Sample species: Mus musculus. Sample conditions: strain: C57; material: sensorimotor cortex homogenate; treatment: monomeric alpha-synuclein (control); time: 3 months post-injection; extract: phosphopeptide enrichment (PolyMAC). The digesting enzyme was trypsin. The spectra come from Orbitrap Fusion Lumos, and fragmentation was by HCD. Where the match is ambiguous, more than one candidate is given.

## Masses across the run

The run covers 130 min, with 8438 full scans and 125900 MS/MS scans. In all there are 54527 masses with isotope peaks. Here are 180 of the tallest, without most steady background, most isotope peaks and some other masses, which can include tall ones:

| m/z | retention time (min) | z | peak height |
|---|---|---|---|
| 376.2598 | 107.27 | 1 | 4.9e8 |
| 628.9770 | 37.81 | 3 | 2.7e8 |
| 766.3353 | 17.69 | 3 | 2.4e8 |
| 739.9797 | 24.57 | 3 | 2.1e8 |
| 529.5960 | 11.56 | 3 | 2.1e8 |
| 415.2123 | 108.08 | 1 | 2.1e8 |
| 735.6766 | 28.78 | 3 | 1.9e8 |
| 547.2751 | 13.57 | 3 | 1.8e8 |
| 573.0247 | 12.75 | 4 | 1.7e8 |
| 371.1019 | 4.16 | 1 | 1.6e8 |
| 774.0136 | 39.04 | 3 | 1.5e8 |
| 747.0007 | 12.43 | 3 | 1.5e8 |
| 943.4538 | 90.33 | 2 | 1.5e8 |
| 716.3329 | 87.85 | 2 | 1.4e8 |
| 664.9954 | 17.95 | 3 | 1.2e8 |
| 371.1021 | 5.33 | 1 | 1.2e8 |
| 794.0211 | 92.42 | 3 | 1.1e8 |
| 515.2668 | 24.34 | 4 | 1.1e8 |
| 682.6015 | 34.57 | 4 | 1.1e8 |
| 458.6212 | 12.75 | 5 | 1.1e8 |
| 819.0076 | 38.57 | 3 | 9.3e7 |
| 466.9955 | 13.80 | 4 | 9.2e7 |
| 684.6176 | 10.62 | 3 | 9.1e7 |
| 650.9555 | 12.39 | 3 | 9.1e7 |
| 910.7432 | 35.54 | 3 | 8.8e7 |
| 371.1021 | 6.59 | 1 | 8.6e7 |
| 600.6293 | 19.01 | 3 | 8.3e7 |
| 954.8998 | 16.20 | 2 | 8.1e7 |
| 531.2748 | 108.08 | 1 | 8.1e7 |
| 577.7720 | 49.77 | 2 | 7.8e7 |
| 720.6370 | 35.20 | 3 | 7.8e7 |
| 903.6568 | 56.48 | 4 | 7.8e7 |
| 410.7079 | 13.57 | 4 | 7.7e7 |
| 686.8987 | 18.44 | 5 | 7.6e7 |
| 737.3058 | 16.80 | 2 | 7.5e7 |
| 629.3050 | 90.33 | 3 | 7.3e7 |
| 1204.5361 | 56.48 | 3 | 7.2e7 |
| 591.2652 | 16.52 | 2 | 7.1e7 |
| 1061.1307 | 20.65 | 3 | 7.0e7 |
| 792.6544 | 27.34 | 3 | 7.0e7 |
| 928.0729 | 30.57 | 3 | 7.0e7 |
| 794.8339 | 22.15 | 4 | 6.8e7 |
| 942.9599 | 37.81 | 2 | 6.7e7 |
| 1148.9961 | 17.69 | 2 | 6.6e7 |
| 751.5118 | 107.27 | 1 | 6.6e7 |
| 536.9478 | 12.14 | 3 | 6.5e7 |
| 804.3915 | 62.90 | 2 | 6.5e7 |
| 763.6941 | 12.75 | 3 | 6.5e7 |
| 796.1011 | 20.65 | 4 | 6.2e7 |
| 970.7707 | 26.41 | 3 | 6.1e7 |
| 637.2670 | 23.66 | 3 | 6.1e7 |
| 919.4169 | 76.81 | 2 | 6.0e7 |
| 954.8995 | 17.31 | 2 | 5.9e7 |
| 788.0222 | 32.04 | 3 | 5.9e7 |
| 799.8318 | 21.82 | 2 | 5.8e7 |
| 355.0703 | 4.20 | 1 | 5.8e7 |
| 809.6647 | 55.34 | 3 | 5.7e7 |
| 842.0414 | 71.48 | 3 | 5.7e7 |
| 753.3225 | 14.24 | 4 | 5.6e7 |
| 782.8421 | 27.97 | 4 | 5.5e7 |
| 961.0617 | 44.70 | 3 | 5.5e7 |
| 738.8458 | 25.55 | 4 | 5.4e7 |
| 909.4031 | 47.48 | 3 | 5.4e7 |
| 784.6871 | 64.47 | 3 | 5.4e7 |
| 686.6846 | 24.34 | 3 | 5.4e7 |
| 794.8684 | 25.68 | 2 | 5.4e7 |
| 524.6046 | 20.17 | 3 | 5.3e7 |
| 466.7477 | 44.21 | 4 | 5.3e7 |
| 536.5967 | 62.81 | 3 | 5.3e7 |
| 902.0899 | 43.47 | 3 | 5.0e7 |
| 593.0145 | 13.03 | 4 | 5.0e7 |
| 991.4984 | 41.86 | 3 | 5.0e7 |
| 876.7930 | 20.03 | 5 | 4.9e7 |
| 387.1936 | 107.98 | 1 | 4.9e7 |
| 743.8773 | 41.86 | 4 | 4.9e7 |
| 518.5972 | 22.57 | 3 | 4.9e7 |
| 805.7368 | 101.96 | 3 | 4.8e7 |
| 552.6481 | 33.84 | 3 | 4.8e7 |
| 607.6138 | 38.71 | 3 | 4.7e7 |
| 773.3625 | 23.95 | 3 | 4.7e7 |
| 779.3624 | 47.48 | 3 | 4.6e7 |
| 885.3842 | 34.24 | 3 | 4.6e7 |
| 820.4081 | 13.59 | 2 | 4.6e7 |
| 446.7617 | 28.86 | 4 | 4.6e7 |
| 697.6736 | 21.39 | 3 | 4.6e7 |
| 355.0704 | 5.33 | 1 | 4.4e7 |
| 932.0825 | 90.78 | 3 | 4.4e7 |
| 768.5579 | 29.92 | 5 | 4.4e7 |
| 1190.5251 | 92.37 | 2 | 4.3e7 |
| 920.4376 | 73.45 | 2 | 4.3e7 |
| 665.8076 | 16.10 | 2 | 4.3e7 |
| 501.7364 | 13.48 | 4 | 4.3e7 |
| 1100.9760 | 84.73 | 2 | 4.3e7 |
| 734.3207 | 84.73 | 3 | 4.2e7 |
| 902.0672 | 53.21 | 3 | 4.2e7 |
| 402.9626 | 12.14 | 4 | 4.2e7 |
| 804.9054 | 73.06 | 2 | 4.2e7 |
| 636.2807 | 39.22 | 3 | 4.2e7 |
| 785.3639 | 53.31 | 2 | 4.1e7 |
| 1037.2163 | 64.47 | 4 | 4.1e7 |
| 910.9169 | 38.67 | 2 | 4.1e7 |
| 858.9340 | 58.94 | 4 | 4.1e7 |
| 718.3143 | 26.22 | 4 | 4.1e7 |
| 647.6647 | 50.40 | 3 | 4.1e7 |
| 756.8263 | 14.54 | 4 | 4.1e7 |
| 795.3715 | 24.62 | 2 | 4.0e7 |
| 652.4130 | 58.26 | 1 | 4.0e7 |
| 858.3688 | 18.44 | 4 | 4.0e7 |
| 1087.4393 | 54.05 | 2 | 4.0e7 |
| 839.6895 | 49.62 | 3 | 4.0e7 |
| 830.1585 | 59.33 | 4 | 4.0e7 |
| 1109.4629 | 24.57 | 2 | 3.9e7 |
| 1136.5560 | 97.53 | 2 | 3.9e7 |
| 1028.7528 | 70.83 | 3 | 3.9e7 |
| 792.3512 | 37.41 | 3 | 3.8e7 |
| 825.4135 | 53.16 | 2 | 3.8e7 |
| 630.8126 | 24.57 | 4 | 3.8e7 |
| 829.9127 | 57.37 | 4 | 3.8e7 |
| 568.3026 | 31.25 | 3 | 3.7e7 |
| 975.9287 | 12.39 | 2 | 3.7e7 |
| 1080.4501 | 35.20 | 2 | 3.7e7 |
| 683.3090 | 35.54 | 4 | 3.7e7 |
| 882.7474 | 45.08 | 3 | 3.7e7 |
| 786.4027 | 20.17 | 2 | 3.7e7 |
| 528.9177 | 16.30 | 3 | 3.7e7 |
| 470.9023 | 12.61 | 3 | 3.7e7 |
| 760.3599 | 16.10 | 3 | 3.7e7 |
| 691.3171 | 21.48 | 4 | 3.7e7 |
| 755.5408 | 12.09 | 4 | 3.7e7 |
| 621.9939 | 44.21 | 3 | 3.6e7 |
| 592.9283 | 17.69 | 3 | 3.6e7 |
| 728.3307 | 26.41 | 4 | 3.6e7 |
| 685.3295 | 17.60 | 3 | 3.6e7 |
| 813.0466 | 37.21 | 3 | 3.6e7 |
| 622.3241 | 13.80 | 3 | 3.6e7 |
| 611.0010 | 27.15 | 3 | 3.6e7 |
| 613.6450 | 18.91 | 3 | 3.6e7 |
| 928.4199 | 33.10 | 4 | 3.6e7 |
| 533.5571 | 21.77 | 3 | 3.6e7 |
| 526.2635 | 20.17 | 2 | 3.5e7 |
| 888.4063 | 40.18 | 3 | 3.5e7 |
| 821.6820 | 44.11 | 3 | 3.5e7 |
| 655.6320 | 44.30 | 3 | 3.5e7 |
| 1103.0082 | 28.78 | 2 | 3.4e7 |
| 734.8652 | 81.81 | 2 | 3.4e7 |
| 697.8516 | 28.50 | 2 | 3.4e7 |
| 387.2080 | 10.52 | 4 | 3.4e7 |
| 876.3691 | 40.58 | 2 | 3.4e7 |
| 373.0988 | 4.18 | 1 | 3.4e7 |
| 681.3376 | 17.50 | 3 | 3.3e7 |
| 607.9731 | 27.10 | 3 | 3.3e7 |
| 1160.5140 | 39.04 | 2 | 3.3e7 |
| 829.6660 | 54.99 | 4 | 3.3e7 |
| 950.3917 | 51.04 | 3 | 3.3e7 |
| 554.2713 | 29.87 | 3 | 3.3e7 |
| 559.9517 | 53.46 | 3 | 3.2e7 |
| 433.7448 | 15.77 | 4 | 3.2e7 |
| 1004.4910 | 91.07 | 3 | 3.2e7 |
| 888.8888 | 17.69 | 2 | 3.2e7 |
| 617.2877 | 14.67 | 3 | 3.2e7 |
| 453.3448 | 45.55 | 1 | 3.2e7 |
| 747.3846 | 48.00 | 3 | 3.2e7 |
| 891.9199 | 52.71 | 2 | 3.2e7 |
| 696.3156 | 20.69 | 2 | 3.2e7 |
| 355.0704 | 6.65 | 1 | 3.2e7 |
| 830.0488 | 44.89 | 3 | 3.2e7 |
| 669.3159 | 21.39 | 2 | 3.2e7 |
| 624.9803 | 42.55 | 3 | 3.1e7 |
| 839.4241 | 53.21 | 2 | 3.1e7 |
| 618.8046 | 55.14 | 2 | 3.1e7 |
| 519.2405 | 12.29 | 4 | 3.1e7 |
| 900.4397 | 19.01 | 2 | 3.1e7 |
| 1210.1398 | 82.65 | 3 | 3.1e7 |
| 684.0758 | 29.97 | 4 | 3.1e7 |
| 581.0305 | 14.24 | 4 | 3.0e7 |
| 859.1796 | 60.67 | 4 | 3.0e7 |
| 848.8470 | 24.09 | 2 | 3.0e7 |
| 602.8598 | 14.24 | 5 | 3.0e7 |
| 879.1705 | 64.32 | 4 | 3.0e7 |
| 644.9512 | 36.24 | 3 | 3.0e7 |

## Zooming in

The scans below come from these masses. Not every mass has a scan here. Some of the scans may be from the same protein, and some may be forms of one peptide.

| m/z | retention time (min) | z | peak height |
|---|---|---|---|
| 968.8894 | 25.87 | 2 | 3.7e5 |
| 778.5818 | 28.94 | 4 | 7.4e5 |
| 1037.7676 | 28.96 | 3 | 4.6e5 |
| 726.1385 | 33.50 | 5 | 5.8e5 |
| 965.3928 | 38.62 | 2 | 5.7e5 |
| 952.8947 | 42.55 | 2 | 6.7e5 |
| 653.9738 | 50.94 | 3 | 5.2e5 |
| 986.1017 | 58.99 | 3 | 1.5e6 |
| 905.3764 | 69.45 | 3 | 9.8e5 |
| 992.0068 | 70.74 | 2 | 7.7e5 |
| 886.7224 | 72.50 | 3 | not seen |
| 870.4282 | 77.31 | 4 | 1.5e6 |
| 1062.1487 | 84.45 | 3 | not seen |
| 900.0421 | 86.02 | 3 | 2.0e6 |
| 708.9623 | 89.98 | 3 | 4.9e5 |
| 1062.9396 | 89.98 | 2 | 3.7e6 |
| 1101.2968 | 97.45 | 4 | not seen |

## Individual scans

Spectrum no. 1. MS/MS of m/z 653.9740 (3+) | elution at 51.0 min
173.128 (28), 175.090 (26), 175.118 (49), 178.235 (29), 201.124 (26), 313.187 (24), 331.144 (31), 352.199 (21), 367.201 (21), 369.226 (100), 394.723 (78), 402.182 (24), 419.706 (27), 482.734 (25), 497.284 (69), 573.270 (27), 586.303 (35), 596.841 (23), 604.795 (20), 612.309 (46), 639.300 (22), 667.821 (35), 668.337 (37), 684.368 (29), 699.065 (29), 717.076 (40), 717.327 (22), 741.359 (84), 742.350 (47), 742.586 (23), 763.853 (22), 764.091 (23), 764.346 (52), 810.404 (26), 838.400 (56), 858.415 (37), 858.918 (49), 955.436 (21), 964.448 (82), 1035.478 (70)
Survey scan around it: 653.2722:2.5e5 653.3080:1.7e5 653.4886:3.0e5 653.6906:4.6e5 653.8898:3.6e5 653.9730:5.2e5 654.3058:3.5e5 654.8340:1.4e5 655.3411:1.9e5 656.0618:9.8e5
Candidate: MAQALALQAGS[Phospho]PEDGAPPR
Posterior probability: 99%
Could also be: none
Protein: Liprin-alpha-3 (Ppfia3, P60469)
Fragment assignments: 175.090 a2, 175.118 y1, 313.187 internal QAL, 331.144 b3, 352.199 y3-17, 369.226 y3, 402.182 b4, 419.706 y8(2+), 482.734 y10-98(2+), 497.284 y5, 586.303 b6, 612.309 y6, 741.359 y7, 838.400 y8, 964.448 y10-98, 1035.478 y11-98

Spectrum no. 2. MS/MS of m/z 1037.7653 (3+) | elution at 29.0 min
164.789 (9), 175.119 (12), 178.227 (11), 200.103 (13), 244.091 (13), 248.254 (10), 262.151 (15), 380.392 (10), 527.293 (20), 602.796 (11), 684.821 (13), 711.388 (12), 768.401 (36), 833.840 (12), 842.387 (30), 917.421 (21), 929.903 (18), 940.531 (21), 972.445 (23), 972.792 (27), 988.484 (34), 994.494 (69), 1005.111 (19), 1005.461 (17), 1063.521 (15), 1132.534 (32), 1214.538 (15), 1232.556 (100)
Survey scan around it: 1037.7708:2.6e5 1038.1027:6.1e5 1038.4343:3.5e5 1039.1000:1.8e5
Candidate: KRLDC[Carbamidomethyl]EDVTDPSTEHS[Phospho]S[Phospho]PEGPSPGPTR
Posterior probability: 35%
Could also be: KRLDC[Carbamidomethyl]EDVTDPS[Phospho]TEHSS[Phospho]PEGPSPGPTR (30%); KRLDC[Carbamidomethyl]EDVTDPST[Phospho]EHSS[Phospho]PEGPSPGPTR (20%); something else (15%)
The site of the modification is ambiguous.
Protein: Transmembrane protein 200C (Tmem200c, J3QK46)
Fragment assignments, assuming the first: 175.119 y1, 527.293 y5, 711.388 y7, 768.401 y8, 917.421 b7, 994.494 y10, 1005.111 parent-98(3+), 1063.521 y11-98, 1214.538 b10-18, 1232.556 b10

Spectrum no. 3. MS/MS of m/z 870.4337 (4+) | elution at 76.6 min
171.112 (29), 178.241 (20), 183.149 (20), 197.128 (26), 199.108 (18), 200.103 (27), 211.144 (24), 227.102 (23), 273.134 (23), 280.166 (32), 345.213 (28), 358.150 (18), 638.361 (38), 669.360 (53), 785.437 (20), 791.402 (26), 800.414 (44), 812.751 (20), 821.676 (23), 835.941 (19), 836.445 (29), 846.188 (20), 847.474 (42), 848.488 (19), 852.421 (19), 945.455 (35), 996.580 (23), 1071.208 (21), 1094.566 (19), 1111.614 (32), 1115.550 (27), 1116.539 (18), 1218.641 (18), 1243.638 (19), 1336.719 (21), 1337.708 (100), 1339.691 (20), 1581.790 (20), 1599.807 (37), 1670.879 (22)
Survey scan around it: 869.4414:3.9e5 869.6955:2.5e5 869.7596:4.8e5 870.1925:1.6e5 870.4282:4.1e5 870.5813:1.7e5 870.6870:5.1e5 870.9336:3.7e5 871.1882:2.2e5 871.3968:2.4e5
Candidate: VASLS[Phospho]PARTPPAS[Phospho]LYHGYLPEN[Deamidated]GVLRPEPTK
Posterior probability: 60%
Could also be: something else (40%)
Protein: Synaptopodin (Synpo, Q8CC35), if the peptide is right
Fragment assignments: 171.112 b2, 345.213 y3, 358.150 internal YHG, 669.360 y12(2+), 835.941 y15(2+), 836.445 y15(2+) M+1, 945.455 b9-18, 996.580 y9, 1111.614 y10, 1337.708 y12, 1670.879 y15

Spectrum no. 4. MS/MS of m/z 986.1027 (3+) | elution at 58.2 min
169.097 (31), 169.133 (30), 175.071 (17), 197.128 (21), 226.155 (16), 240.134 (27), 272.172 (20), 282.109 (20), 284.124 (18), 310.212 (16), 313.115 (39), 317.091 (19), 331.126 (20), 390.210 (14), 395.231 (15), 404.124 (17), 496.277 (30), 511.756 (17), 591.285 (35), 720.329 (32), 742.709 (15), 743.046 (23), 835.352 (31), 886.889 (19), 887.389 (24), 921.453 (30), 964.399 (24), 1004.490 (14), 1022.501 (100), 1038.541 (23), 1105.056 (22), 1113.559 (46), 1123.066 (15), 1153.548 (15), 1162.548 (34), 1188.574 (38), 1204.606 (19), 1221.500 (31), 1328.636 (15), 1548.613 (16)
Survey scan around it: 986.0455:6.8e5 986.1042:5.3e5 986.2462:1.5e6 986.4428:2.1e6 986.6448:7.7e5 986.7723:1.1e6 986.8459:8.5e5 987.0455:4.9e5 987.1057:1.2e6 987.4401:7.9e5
Candidate: SSC[Carbamidomethyl]SLPPSLTTSTLAS[Phospho]PS[Phospho]PPSSGHSTPR
Posterior probability: 35%
Could also be: SSC[Carbamidomethyl]SLPPS[Phospho]LTTSTLASPS[Phospho]PPSSGHSTPR (5%); something else (60%)
The site of the modification is ambiguous.
Protein: Liprin-alpha-3 (Ppfia3, P60469), if the peptide is right
Fragment assignments, assuming the first: 175.071 b2, 272.172 y2, 317.091 b3-18, 395.231 internal SLPP, 404.124 b4-18, 496.277 internal PPSLT, 511.756 y10(2+), 1004.490 y10-18, 1022.501 y10, 1162.548 y23-98(2+), 1188.574 y12-98

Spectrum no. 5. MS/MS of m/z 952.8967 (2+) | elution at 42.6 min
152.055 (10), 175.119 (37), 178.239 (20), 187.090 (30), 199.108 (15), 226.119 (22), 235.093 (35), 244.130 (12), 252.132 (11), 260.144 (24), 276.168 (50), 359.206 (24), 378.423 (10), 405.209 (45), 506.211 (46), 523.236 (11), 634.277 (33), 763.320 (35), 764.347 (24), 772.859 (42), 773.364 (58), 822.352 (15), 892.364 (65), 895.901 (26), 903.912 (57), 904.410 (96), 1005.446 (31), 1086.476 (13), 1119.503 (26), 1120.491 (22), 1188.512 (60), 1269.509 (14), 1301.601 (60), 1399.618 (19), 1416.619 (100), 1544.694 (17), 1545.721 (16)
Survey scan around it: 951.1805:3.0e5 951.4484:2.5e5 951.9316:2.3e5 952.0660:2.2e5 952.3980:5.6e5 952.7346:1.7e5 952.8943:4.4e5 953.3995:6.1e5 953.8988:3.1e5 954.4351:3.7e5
Candidate: MMKDIS[Phospho]NLEENDETR
Posterior probability: 99%
Could also be: none
Protein: Sodium-dependent neutral amino acid transporter SLC6A17 (Slc6a17, Q8BJI1)
Fragment assignments: 175.119 y1, 235.093 a2, 244.130 internal KD, 260.144 internal MK, 276.168 y2, 405.209 y3, 506.211 b4, 634.277 y5, 763.320 y6, 772.859 y13-98(2+), 773.364 y13-98(2+) M+1, 892.364 y7, 903.912 parent-98(2+), 904.410 parent-98(2+) M+1, 1005.446 y8, 1119.503 y9, 1188.512 y10-98, 1301.601 y11-98, 1416.619 y12-98

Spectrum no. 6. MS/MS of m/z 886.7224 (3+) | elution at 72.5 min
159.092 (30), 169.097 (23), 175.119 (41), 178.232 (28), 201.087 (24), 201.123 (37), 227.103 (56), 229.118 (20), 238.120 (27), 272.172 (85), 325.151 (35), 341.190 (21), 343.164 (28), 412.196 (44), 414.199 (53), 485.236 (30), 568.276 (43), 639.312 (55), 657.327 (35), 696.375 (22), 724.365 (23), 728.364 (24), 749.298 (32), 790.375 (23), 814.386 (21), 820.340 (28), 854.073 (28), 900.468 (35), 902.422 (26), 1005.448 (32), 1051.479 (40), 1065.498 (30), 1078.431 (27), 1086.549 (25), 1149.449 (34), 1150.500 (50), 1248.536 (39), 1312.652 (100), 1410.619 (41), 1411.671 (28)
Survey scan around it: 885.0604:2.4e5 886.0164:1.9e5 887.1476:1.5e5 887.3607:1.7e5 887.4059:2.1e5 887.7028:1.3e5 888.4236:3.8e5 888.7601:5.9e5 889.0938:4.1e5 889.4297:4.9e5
Candidate: DRAS[Phospho]PAAAEEAVPEWASC[Carbamidomethyl]LKS[Phospho]PR
Posterior probability: 90%
Could also be: DRAS[Phospho]PAAAEEAVPEWAS[Phospho]C[Carbamidomethyl]LKSPR (5%)
The site of the modification is ambiguous.
Protein: Synaptopodin (Synpo, Q8CC35)
Fragment assignments, assuming the first: 159.092 imm(W), 169.097 internal PA, 175.119 y1, 201.087 internal AE, 227.103 internal PE, 272.172 y2, 341.190 y3-98, 343.164 internal AAAE, 412.196 b4-98, 749.298 b7, 820.340 b8, 854.073 parent-98(3+), 900.468 y8-98, 1051.479 b11-98, 1078.431 b10, 1086.549 y9-98, 1149.449 b11, 1248.536 b12, 1312.652 y11-98, 1410.619 y11

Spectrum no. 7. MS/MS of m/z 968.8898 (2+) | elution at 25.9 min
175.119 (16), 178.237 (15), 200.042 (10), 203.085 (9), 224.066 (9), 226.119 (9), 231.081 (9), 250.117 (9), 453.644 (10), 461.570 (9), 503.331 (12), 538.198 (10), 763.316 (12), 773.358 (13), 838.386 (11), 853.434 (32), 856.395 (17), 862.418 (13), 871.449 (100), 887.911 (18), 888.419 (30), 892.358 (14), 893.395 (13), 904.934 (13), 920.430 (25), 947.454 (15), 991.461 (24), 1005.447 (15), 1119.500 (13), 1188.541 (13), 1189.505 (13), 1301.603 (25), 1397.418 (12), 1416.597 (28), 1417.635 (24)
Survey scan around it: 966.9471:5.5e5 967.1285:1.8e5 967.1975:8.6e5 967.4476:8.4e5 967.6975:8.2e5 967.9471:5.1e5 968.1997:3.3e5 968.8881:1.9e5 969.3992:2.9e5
Relative to scan 5, this peptide measures about 31.99 Da heavier. Recurring here: that scan's y1, y6, y7, y8 and y9. Shifted by that mass: that scan's b4 to 538.198.
Candidate: M[Oxidation]M[Oxidation]KDIS[Phospho]NLEENDETR
Posterior probability: 99%
Could also be: none
Protein: Sodium-dependent neutral amino acid transporter SLC6A17 (Slc6a17, Q8BJI1)
Fragment assignments: 175.119 y1, 231.081 b2-64, 538.198 b4, 763.316 y6, 892.358 y7, 1005.447 y8, 1119.500 y9, 1301.603 y11-98, 1416.597 y12-98

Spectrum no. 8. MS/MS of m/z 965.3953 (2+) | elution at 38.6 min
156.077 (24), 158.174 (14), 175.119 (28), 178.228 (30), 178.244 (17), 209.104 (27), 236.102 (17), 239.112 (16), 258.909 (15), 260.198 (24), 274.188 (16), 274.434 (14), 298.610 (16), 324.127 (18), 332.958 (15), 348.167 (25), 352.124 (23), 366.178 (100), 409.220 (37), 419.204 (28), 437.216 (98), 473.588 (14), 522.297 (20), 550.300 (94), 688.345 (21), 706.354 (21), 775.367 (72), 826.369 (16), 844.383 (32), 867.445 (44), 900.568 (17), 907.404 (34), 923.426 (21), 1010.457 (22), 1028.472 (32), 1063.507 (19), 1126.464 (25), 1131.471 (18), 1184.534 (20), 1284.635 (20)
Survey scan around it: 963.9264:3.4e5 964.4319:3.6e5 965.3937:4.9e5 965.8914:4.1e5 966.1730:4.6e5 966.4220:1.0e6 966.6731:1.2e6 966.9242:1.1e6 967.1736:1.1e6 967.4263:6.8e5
Candidate: LDHALSS[Phospho]PSS[Phospho]PC[Carbamidomethyl]EEIK
Posterior probability: 65%
Could also be: LDHALS[Phospho]SPSS[Phospho]PC[Carbamidomethyl]EEIK (15%); something else (20%)
The site of the modification is ambiguous.
Protein: Phytanoyl-CoA hydroxylase-interacting protein-like (Phyhipl, Q8BGT8)
Fragment assignments, assuming the first: 209.104 internal HA, 260.198 y2, 348.167 b3-18, 366.178 b3, 409.220 a4, 419.204 b4-18, 437.216 b4, 550.300 b5, 706.354 b7-98, 775.367 y6, 844.383 y7-98, 1028.472 y9-98

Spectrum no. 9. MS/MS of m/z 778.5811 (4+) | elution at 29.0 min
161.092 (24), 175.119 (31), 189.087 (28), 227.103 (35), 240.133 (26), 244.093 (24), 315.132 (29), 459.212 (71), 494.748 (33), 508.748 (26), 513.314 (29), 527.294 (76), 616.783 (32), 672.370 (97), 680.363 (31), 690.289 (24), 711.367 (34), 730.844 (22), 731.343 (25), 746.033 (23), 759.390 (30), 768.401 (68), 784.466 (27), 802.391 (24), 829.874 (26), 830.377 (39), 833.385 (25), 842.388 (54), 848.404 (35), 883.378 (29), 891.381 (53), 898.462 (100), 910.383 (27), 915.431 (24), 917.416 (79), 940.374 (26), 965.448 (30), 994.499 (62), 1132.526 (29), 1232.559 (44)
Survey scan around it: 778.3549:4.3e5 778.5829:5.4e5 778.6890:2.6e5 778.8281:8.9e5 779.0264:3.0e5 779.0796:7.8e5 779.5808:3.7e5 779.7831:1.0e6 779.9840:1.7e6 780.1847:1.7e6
Candidate: KRLDC[Carbamidomethyl]EDVTDPSTEHS[Phospho]S[Phospho]PEGPSPGPTR
Posterior probability: 45%
Could also be: KRLDC[Carbamidomethyl]EDVTDPST[Phospho]EHSS[Phospho]PEGPSPGPTR (20%); KRLDC[Carbamidomethyl]EDVTDPS[Phospho]TEHSS[Phospho]PEGPSPGPTR (15%); KRLDC[Carbamidomethyl]EDVTDPST[Phospho]EHS[Phospho]SPEGPSPGPTR (5%); something else (15%)
The site of the modification is ambiguous.
Protein: Transmembrane protein 200C (Tmem200c, J3QK46)
Fragment assignments, assuming the first: 161.092 internal ST-28, 175.119 y1, 189.087 internal ST, 227.103 internal PE, 459.212 b7(2+), 508.748 b8(2+), 513.314 b4, 527.294 y5, 616.783 b10(2+), 768.401 y8, 802.391 b6, 891.381 y17-98(2+), 917.416 b7, 940.374 y17(2+), 994.499 y10, 1232.559 b10

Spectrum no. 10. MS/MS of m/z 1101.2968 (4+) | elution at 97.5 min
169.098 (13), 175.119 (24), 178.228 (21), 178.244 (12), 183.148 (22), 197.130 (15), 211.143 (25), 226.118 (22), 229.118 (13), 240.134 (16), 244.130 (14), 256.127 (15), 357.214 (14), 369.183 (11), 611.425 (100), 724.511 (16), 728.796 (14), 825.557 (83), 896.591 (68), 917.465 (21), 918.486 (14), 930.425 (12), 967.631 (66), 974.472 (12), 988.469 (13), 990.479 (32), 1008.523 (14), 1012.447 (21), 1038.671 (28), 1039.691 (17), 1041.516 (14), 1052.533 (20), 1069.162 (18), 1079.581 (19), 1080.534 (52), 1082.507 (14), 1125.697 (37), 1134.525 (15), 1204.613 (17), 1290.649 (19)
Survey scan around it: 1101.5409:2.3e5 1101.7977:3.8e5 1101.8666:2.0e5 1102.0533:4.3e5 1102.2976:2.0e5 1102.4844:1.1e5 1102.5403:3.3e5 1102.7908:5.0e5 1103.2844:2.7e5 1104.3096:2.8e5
Candidate: LKDVGGEAFYPLLEDDQS[Phospho]NLPHSNSNNELSAAATLPLIIR
Posterior probability: 30%
Could also be: LKDVGGEAFYPLLEDDQSNLPHSNS[Phospho]NNELSAAATLPLIIR (30%); LKDVGGEAFYPLLEDDQSNLPHS[Phospho]NSNNELSAAATLPLIIR (30%)
The site of the modification is ambiguous.
Protein: TBC domain-containing protein kinase-like protein (Tbck, Q8BM85)
Fragment assignments, assuming the first: 175.119 y1, 183.148 internal PL-28, 211.143 internal PL, 244.130 internal KD, 357.214 b3, 611.425 y5, 724.511 y6, 825.557 y7, 896.591 y8, 917.465 b9, 967.631 y9, 1012.447 b27(3+), 1038.671 y10, 1080.534 b10, 1125.697 y11, 1134.525 b20-17(2+)

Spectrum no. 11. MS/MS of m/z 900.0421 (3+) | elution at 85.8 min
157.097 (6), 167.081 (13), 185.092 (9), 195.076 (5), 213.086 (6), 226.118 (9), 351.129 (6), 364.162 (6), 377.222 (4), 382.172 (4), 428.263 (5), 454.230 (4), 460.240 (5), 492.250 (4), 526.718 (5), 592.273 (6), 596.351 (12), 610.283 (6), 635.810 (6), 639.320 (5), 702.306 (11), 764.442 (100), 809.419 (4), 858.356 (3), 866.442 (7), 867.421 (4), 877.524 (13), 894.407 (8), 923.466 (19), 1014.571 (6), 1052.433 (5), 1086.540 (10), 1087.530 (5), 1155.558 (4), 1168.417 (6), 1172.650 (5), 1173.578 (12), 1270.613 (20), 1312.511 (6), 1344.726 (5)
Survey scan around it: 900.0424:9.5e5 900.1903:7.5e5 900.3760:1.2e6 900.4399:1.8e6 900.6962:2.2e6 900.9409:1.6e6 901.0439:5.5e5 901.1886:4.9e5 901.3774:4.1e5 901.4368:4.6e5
Candidate: DSENKGASS[Phospho]PDMEPSYGGGLFDMVK
Posterior probability: 75%
Could also be: DSENKGAS[Phospho]SPDMEPSYGGGLFDMVK (20%)
The site of the modification is ambiguous.
Protein: Auxilin (Dnajc6, Q80TZ3)
Fragment assignments, assuming the first: 377.222 y3, 492.250 y4, 635.810 y12(2+), 639.320 y5, 702.306 b7, 809.419 y7, 858.356 b9-98, 866.442 y8, 923.466 y9, 1086.540 y10, 1155.558 y11-18, 1168.417 b11, 1270.613 y12

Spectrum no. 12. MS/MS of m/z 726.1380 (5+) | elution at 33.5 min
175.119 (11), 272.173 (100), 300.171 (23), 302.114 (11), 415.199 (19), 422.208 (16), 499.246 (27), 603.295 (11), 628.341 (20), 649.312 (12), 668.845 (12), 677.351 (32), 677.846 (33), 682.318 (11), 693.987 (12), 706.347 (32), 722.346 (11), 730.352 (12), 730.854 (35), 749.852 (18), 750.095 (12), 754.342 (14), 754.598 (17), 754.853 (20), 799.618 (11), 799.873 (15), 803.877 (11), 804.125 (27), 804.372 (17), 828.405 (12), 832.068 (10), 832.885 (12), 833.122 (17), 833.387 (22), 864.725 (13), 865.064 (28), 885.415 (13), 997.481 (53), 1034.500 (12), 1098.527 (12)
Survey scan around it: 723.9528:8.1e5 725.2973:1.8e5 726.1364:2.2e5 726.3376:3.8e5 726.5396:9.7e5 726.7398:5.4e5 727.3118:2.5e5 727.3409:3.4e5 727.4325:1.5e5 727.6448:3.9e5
Candidate: IWDPTPSHT[Phospho]PAGAATPGRGDTPGHATPGHGGATSSAR
Posterior probability: 25%
Could also be: IWDPT[Phospho]PSHTPAGAATPGRGDTPGHATPGHGGATSSAR (20%); IWDPTPSHTPAGAAT[Phospho]PGRGDTPGHATPGHGGATSSAR (15%); IWDPTPSHTPAGAATPGRGDT[Phospho]PGHATPGHGGATSSAR (15%); something else (25%)
The site of the modification is ambiguous.
Protein: Splicing factor 3B subunit 1 (Sf3b1, Q99NB9), if the peptide is right
Fragment assignments, assuming the first: 175.119 y1, 272.173 a2, 300.171 b2, 302.114 internal WD, 415.199 b3, 422.208 y9(2+), 499.246 y11(2+), 706.347 y8, 722.346 y16-17(2+), 730.854 y16(2+), 997.481 y11, 1098.527 y12

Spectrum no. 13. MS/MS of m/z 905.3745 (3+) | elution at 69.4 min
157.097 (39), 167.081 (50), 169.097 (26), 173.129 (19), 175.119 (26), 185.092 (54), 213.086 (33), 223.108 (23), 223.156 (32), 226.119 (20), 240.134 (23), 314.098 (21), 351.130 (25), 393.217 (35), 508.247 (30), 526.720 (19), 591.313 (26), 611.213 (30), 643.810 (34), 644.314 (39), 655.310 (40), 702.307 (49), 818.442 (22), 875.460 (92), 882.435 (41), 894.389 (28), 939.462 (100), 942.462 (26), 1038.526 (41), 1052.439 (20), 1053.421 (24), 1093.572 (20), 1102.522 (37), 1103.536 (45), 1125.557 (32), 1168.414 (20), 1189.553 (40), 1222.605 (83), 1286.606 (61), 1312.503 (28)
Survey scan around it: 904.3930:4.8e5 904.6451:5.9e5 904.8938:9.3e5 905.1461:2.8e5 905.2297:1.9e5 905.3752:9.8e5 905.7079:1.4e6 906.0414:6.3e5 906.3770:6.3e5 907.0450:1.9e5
Candidate: DSENKGASS[Phospho]PDMEPSYGGGLFDM[Oxidation]VK
Posterior probability: 65%
Could also be: DSENKGAS[Phospho]SPDMEPSYGGGLFDM[Oxidation]VK (25%)
The site of the modification is ambiguous.
Protein: Auxilin (Dnajc6, Q80TZ3)
Fragment assignments, assuming the first: 314.098 b3-18, 393.217 y3, 508.247 y4, 591.313 y5-64, 643.810 y12(2+), 644.314 y12(2+) M+1, 655.310 y5, 702.307 b7, 818.442 y8-64, 875.460 y9-64, 882.435 y8, 939.462 y9, 1038.526 y10-64, 1102.522 y10, 1125.557 y11-64, 1168.414 b11, 1189.553 y11, 1222.605 y12-64, 1286.606 y12

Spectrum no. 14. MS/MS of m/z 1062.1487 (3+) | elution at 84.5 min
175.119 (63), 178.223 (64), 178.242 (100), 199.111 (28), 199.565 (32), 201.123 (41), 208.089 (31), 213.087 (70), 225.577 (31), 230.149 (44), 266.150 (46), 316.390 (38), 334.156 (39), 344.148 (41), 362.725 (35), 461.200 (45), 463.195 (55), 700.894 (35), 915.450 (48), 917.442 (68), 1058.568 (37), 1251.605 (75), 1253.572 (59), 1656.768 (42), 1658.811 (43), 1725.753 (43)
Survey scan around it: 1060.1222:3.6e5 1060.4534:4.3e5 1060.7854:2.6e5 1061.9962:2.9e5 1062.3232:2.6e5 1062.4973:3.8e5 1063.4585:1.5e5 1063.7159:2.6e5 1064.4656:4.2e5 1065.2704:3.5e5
Candidate: no confident match

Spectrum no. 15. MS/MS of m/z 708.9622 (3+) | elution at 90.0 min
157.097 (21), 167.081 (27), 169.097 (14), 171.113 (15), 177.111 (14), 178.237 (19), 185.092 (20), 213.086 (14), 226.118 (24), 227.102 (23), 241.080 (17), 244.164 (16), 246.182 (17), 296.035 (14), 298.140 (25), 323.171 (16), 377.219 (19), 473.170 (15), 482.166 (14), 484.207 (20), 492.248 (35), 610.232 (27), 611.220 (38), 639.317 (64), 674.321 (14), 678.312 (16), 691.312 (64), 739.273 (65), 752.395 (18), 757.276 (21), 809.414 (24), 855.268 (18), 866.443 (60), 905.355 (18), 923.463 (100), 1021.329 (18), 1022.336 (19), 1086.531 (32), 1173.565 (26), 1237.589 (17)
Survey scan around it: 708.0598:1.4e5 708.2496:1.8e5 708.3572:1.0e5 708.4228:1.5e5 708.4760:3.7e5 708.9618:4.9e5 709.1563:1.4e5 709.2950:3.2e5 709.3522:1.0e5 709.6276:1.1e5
Candidate: GASS[Phospho]PDMEPSYGGGLFDMVK
Posterior probability: 85%
Could also be: GAS[Phospho]SPDMEPSYGGGLFDMVK (15%)
The site of the modification is ambiguous.
Protein: Auxilin (Dnajc6, Q80TZ3)
Fragment assignments, assuming the first: 157.097 internal PS-28, 167.081 internal PS-18, 171.113 internal GL, 185.092 internal PS, 213.086 internal PD, 227.102 internal EP, 246.182 y2, 377.219 y3, 473.170 internal PDME, 492.248 y4, 639.317 y5, 752.395 y6, 757.276 b8-98, 809.414 y7, 855.268 b8, 866.443 y8, 923.463 y9, 1021.329 b10-18, 1022.336 b10-18 M+1, 1086.531 y10, 1173.565 y11

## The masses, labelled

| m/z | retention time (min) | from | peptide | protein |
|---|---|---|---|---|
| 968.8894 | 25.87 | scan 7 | M[Oxidation]M[Oxidation]KDIS[Phospho]NLEENDETR | Slc6a17 |
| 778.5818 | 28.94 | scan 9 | KRLDC[Carbamidomethyl]EDVTDPSTEHS[Phospho]S[Phospho]PEGPSPGPTR (site uncertain) | Tmem200c |
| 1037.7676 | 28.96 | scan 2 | KRLDC[Carbamidomethyl]EDVTDPSTEHS[Phospho]S[Phospho]PEGPSPGPTR (site uncertain) | Tmem200c |
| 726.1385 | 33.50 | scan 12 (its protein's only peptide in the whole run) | IWDPTPSHT[Phospho]PAGAATPGRGDTPGHATPGHGGATSSAR (only a guess) | Sf3b1, if the peptide is right (rests on one peptide) |
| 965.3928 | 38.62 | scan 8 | LDHALSS[Phospho]PSS[Phospho]PC[Carbamidomethyl]EEIK (site uncertain) | Phyhipl |
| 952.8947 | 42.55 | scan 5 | MMKDIS[Phospho]NLEENDETR | Slc6a17 |
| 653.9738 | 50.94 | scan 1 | MAQALALQAGS[Phospho]PEDGAPPR | Ppfia3 |
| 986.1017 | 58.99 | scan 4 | SSC[Carbamidomethyl]SLPPSLTTSTLAS[Phospho]PS[Phospho]PPSSGHSTPR (only a guess) | Ppfia3, if the peptide is right |
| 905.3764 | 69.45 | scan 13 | DSENKGASS[Phospho]PDMEPSYGGGLFDM[Oxidation]VK (site uncertain) | Dnajc6 |
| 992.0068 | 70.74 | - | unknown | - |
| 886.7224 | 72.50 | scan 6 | DRAS[Phospho]PAAAEEAVPEWASC[Carbamidomethyl]LKS[Phospho]PR (site uncertain) | Synpo |
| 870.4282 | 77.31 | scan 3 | VASLS[Phospho]PARTPPAS[Phospho]LYHGYLPEN[Deamidated]GVLRPEPTK (uncertain) | Synpo, if the peptide is right |
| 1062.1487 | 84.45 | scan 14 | unknown | - |
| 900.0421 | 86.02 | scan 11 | DSENKGASS[Phospho]PDMEPSYGGGLFDMVK (site uncertain) | Dnajc6 |
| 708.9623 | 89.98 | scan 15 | GASS[Phospho]PDMEPSYGGGLFDMVK (site uncertain) | Dnajc6 |
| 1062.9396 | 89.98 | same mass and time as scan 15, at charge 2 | GASS[Phospho]PDMEPSYGGGLFDMVK (site uncertain) | Dnajc6 |
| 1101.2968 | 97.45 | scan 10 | LKDVGGEAFYPLLEDDQS[Phospho]NLPHSNSNNELSAAATLPLIIR (site uncertain) | Tbck |

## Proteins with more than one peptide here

- Scans 11, 13 and 15: 2 peptides of Auxilin (Dnajc6, Q80TZ3). These scans cover residues 28-52 of its 938 residues.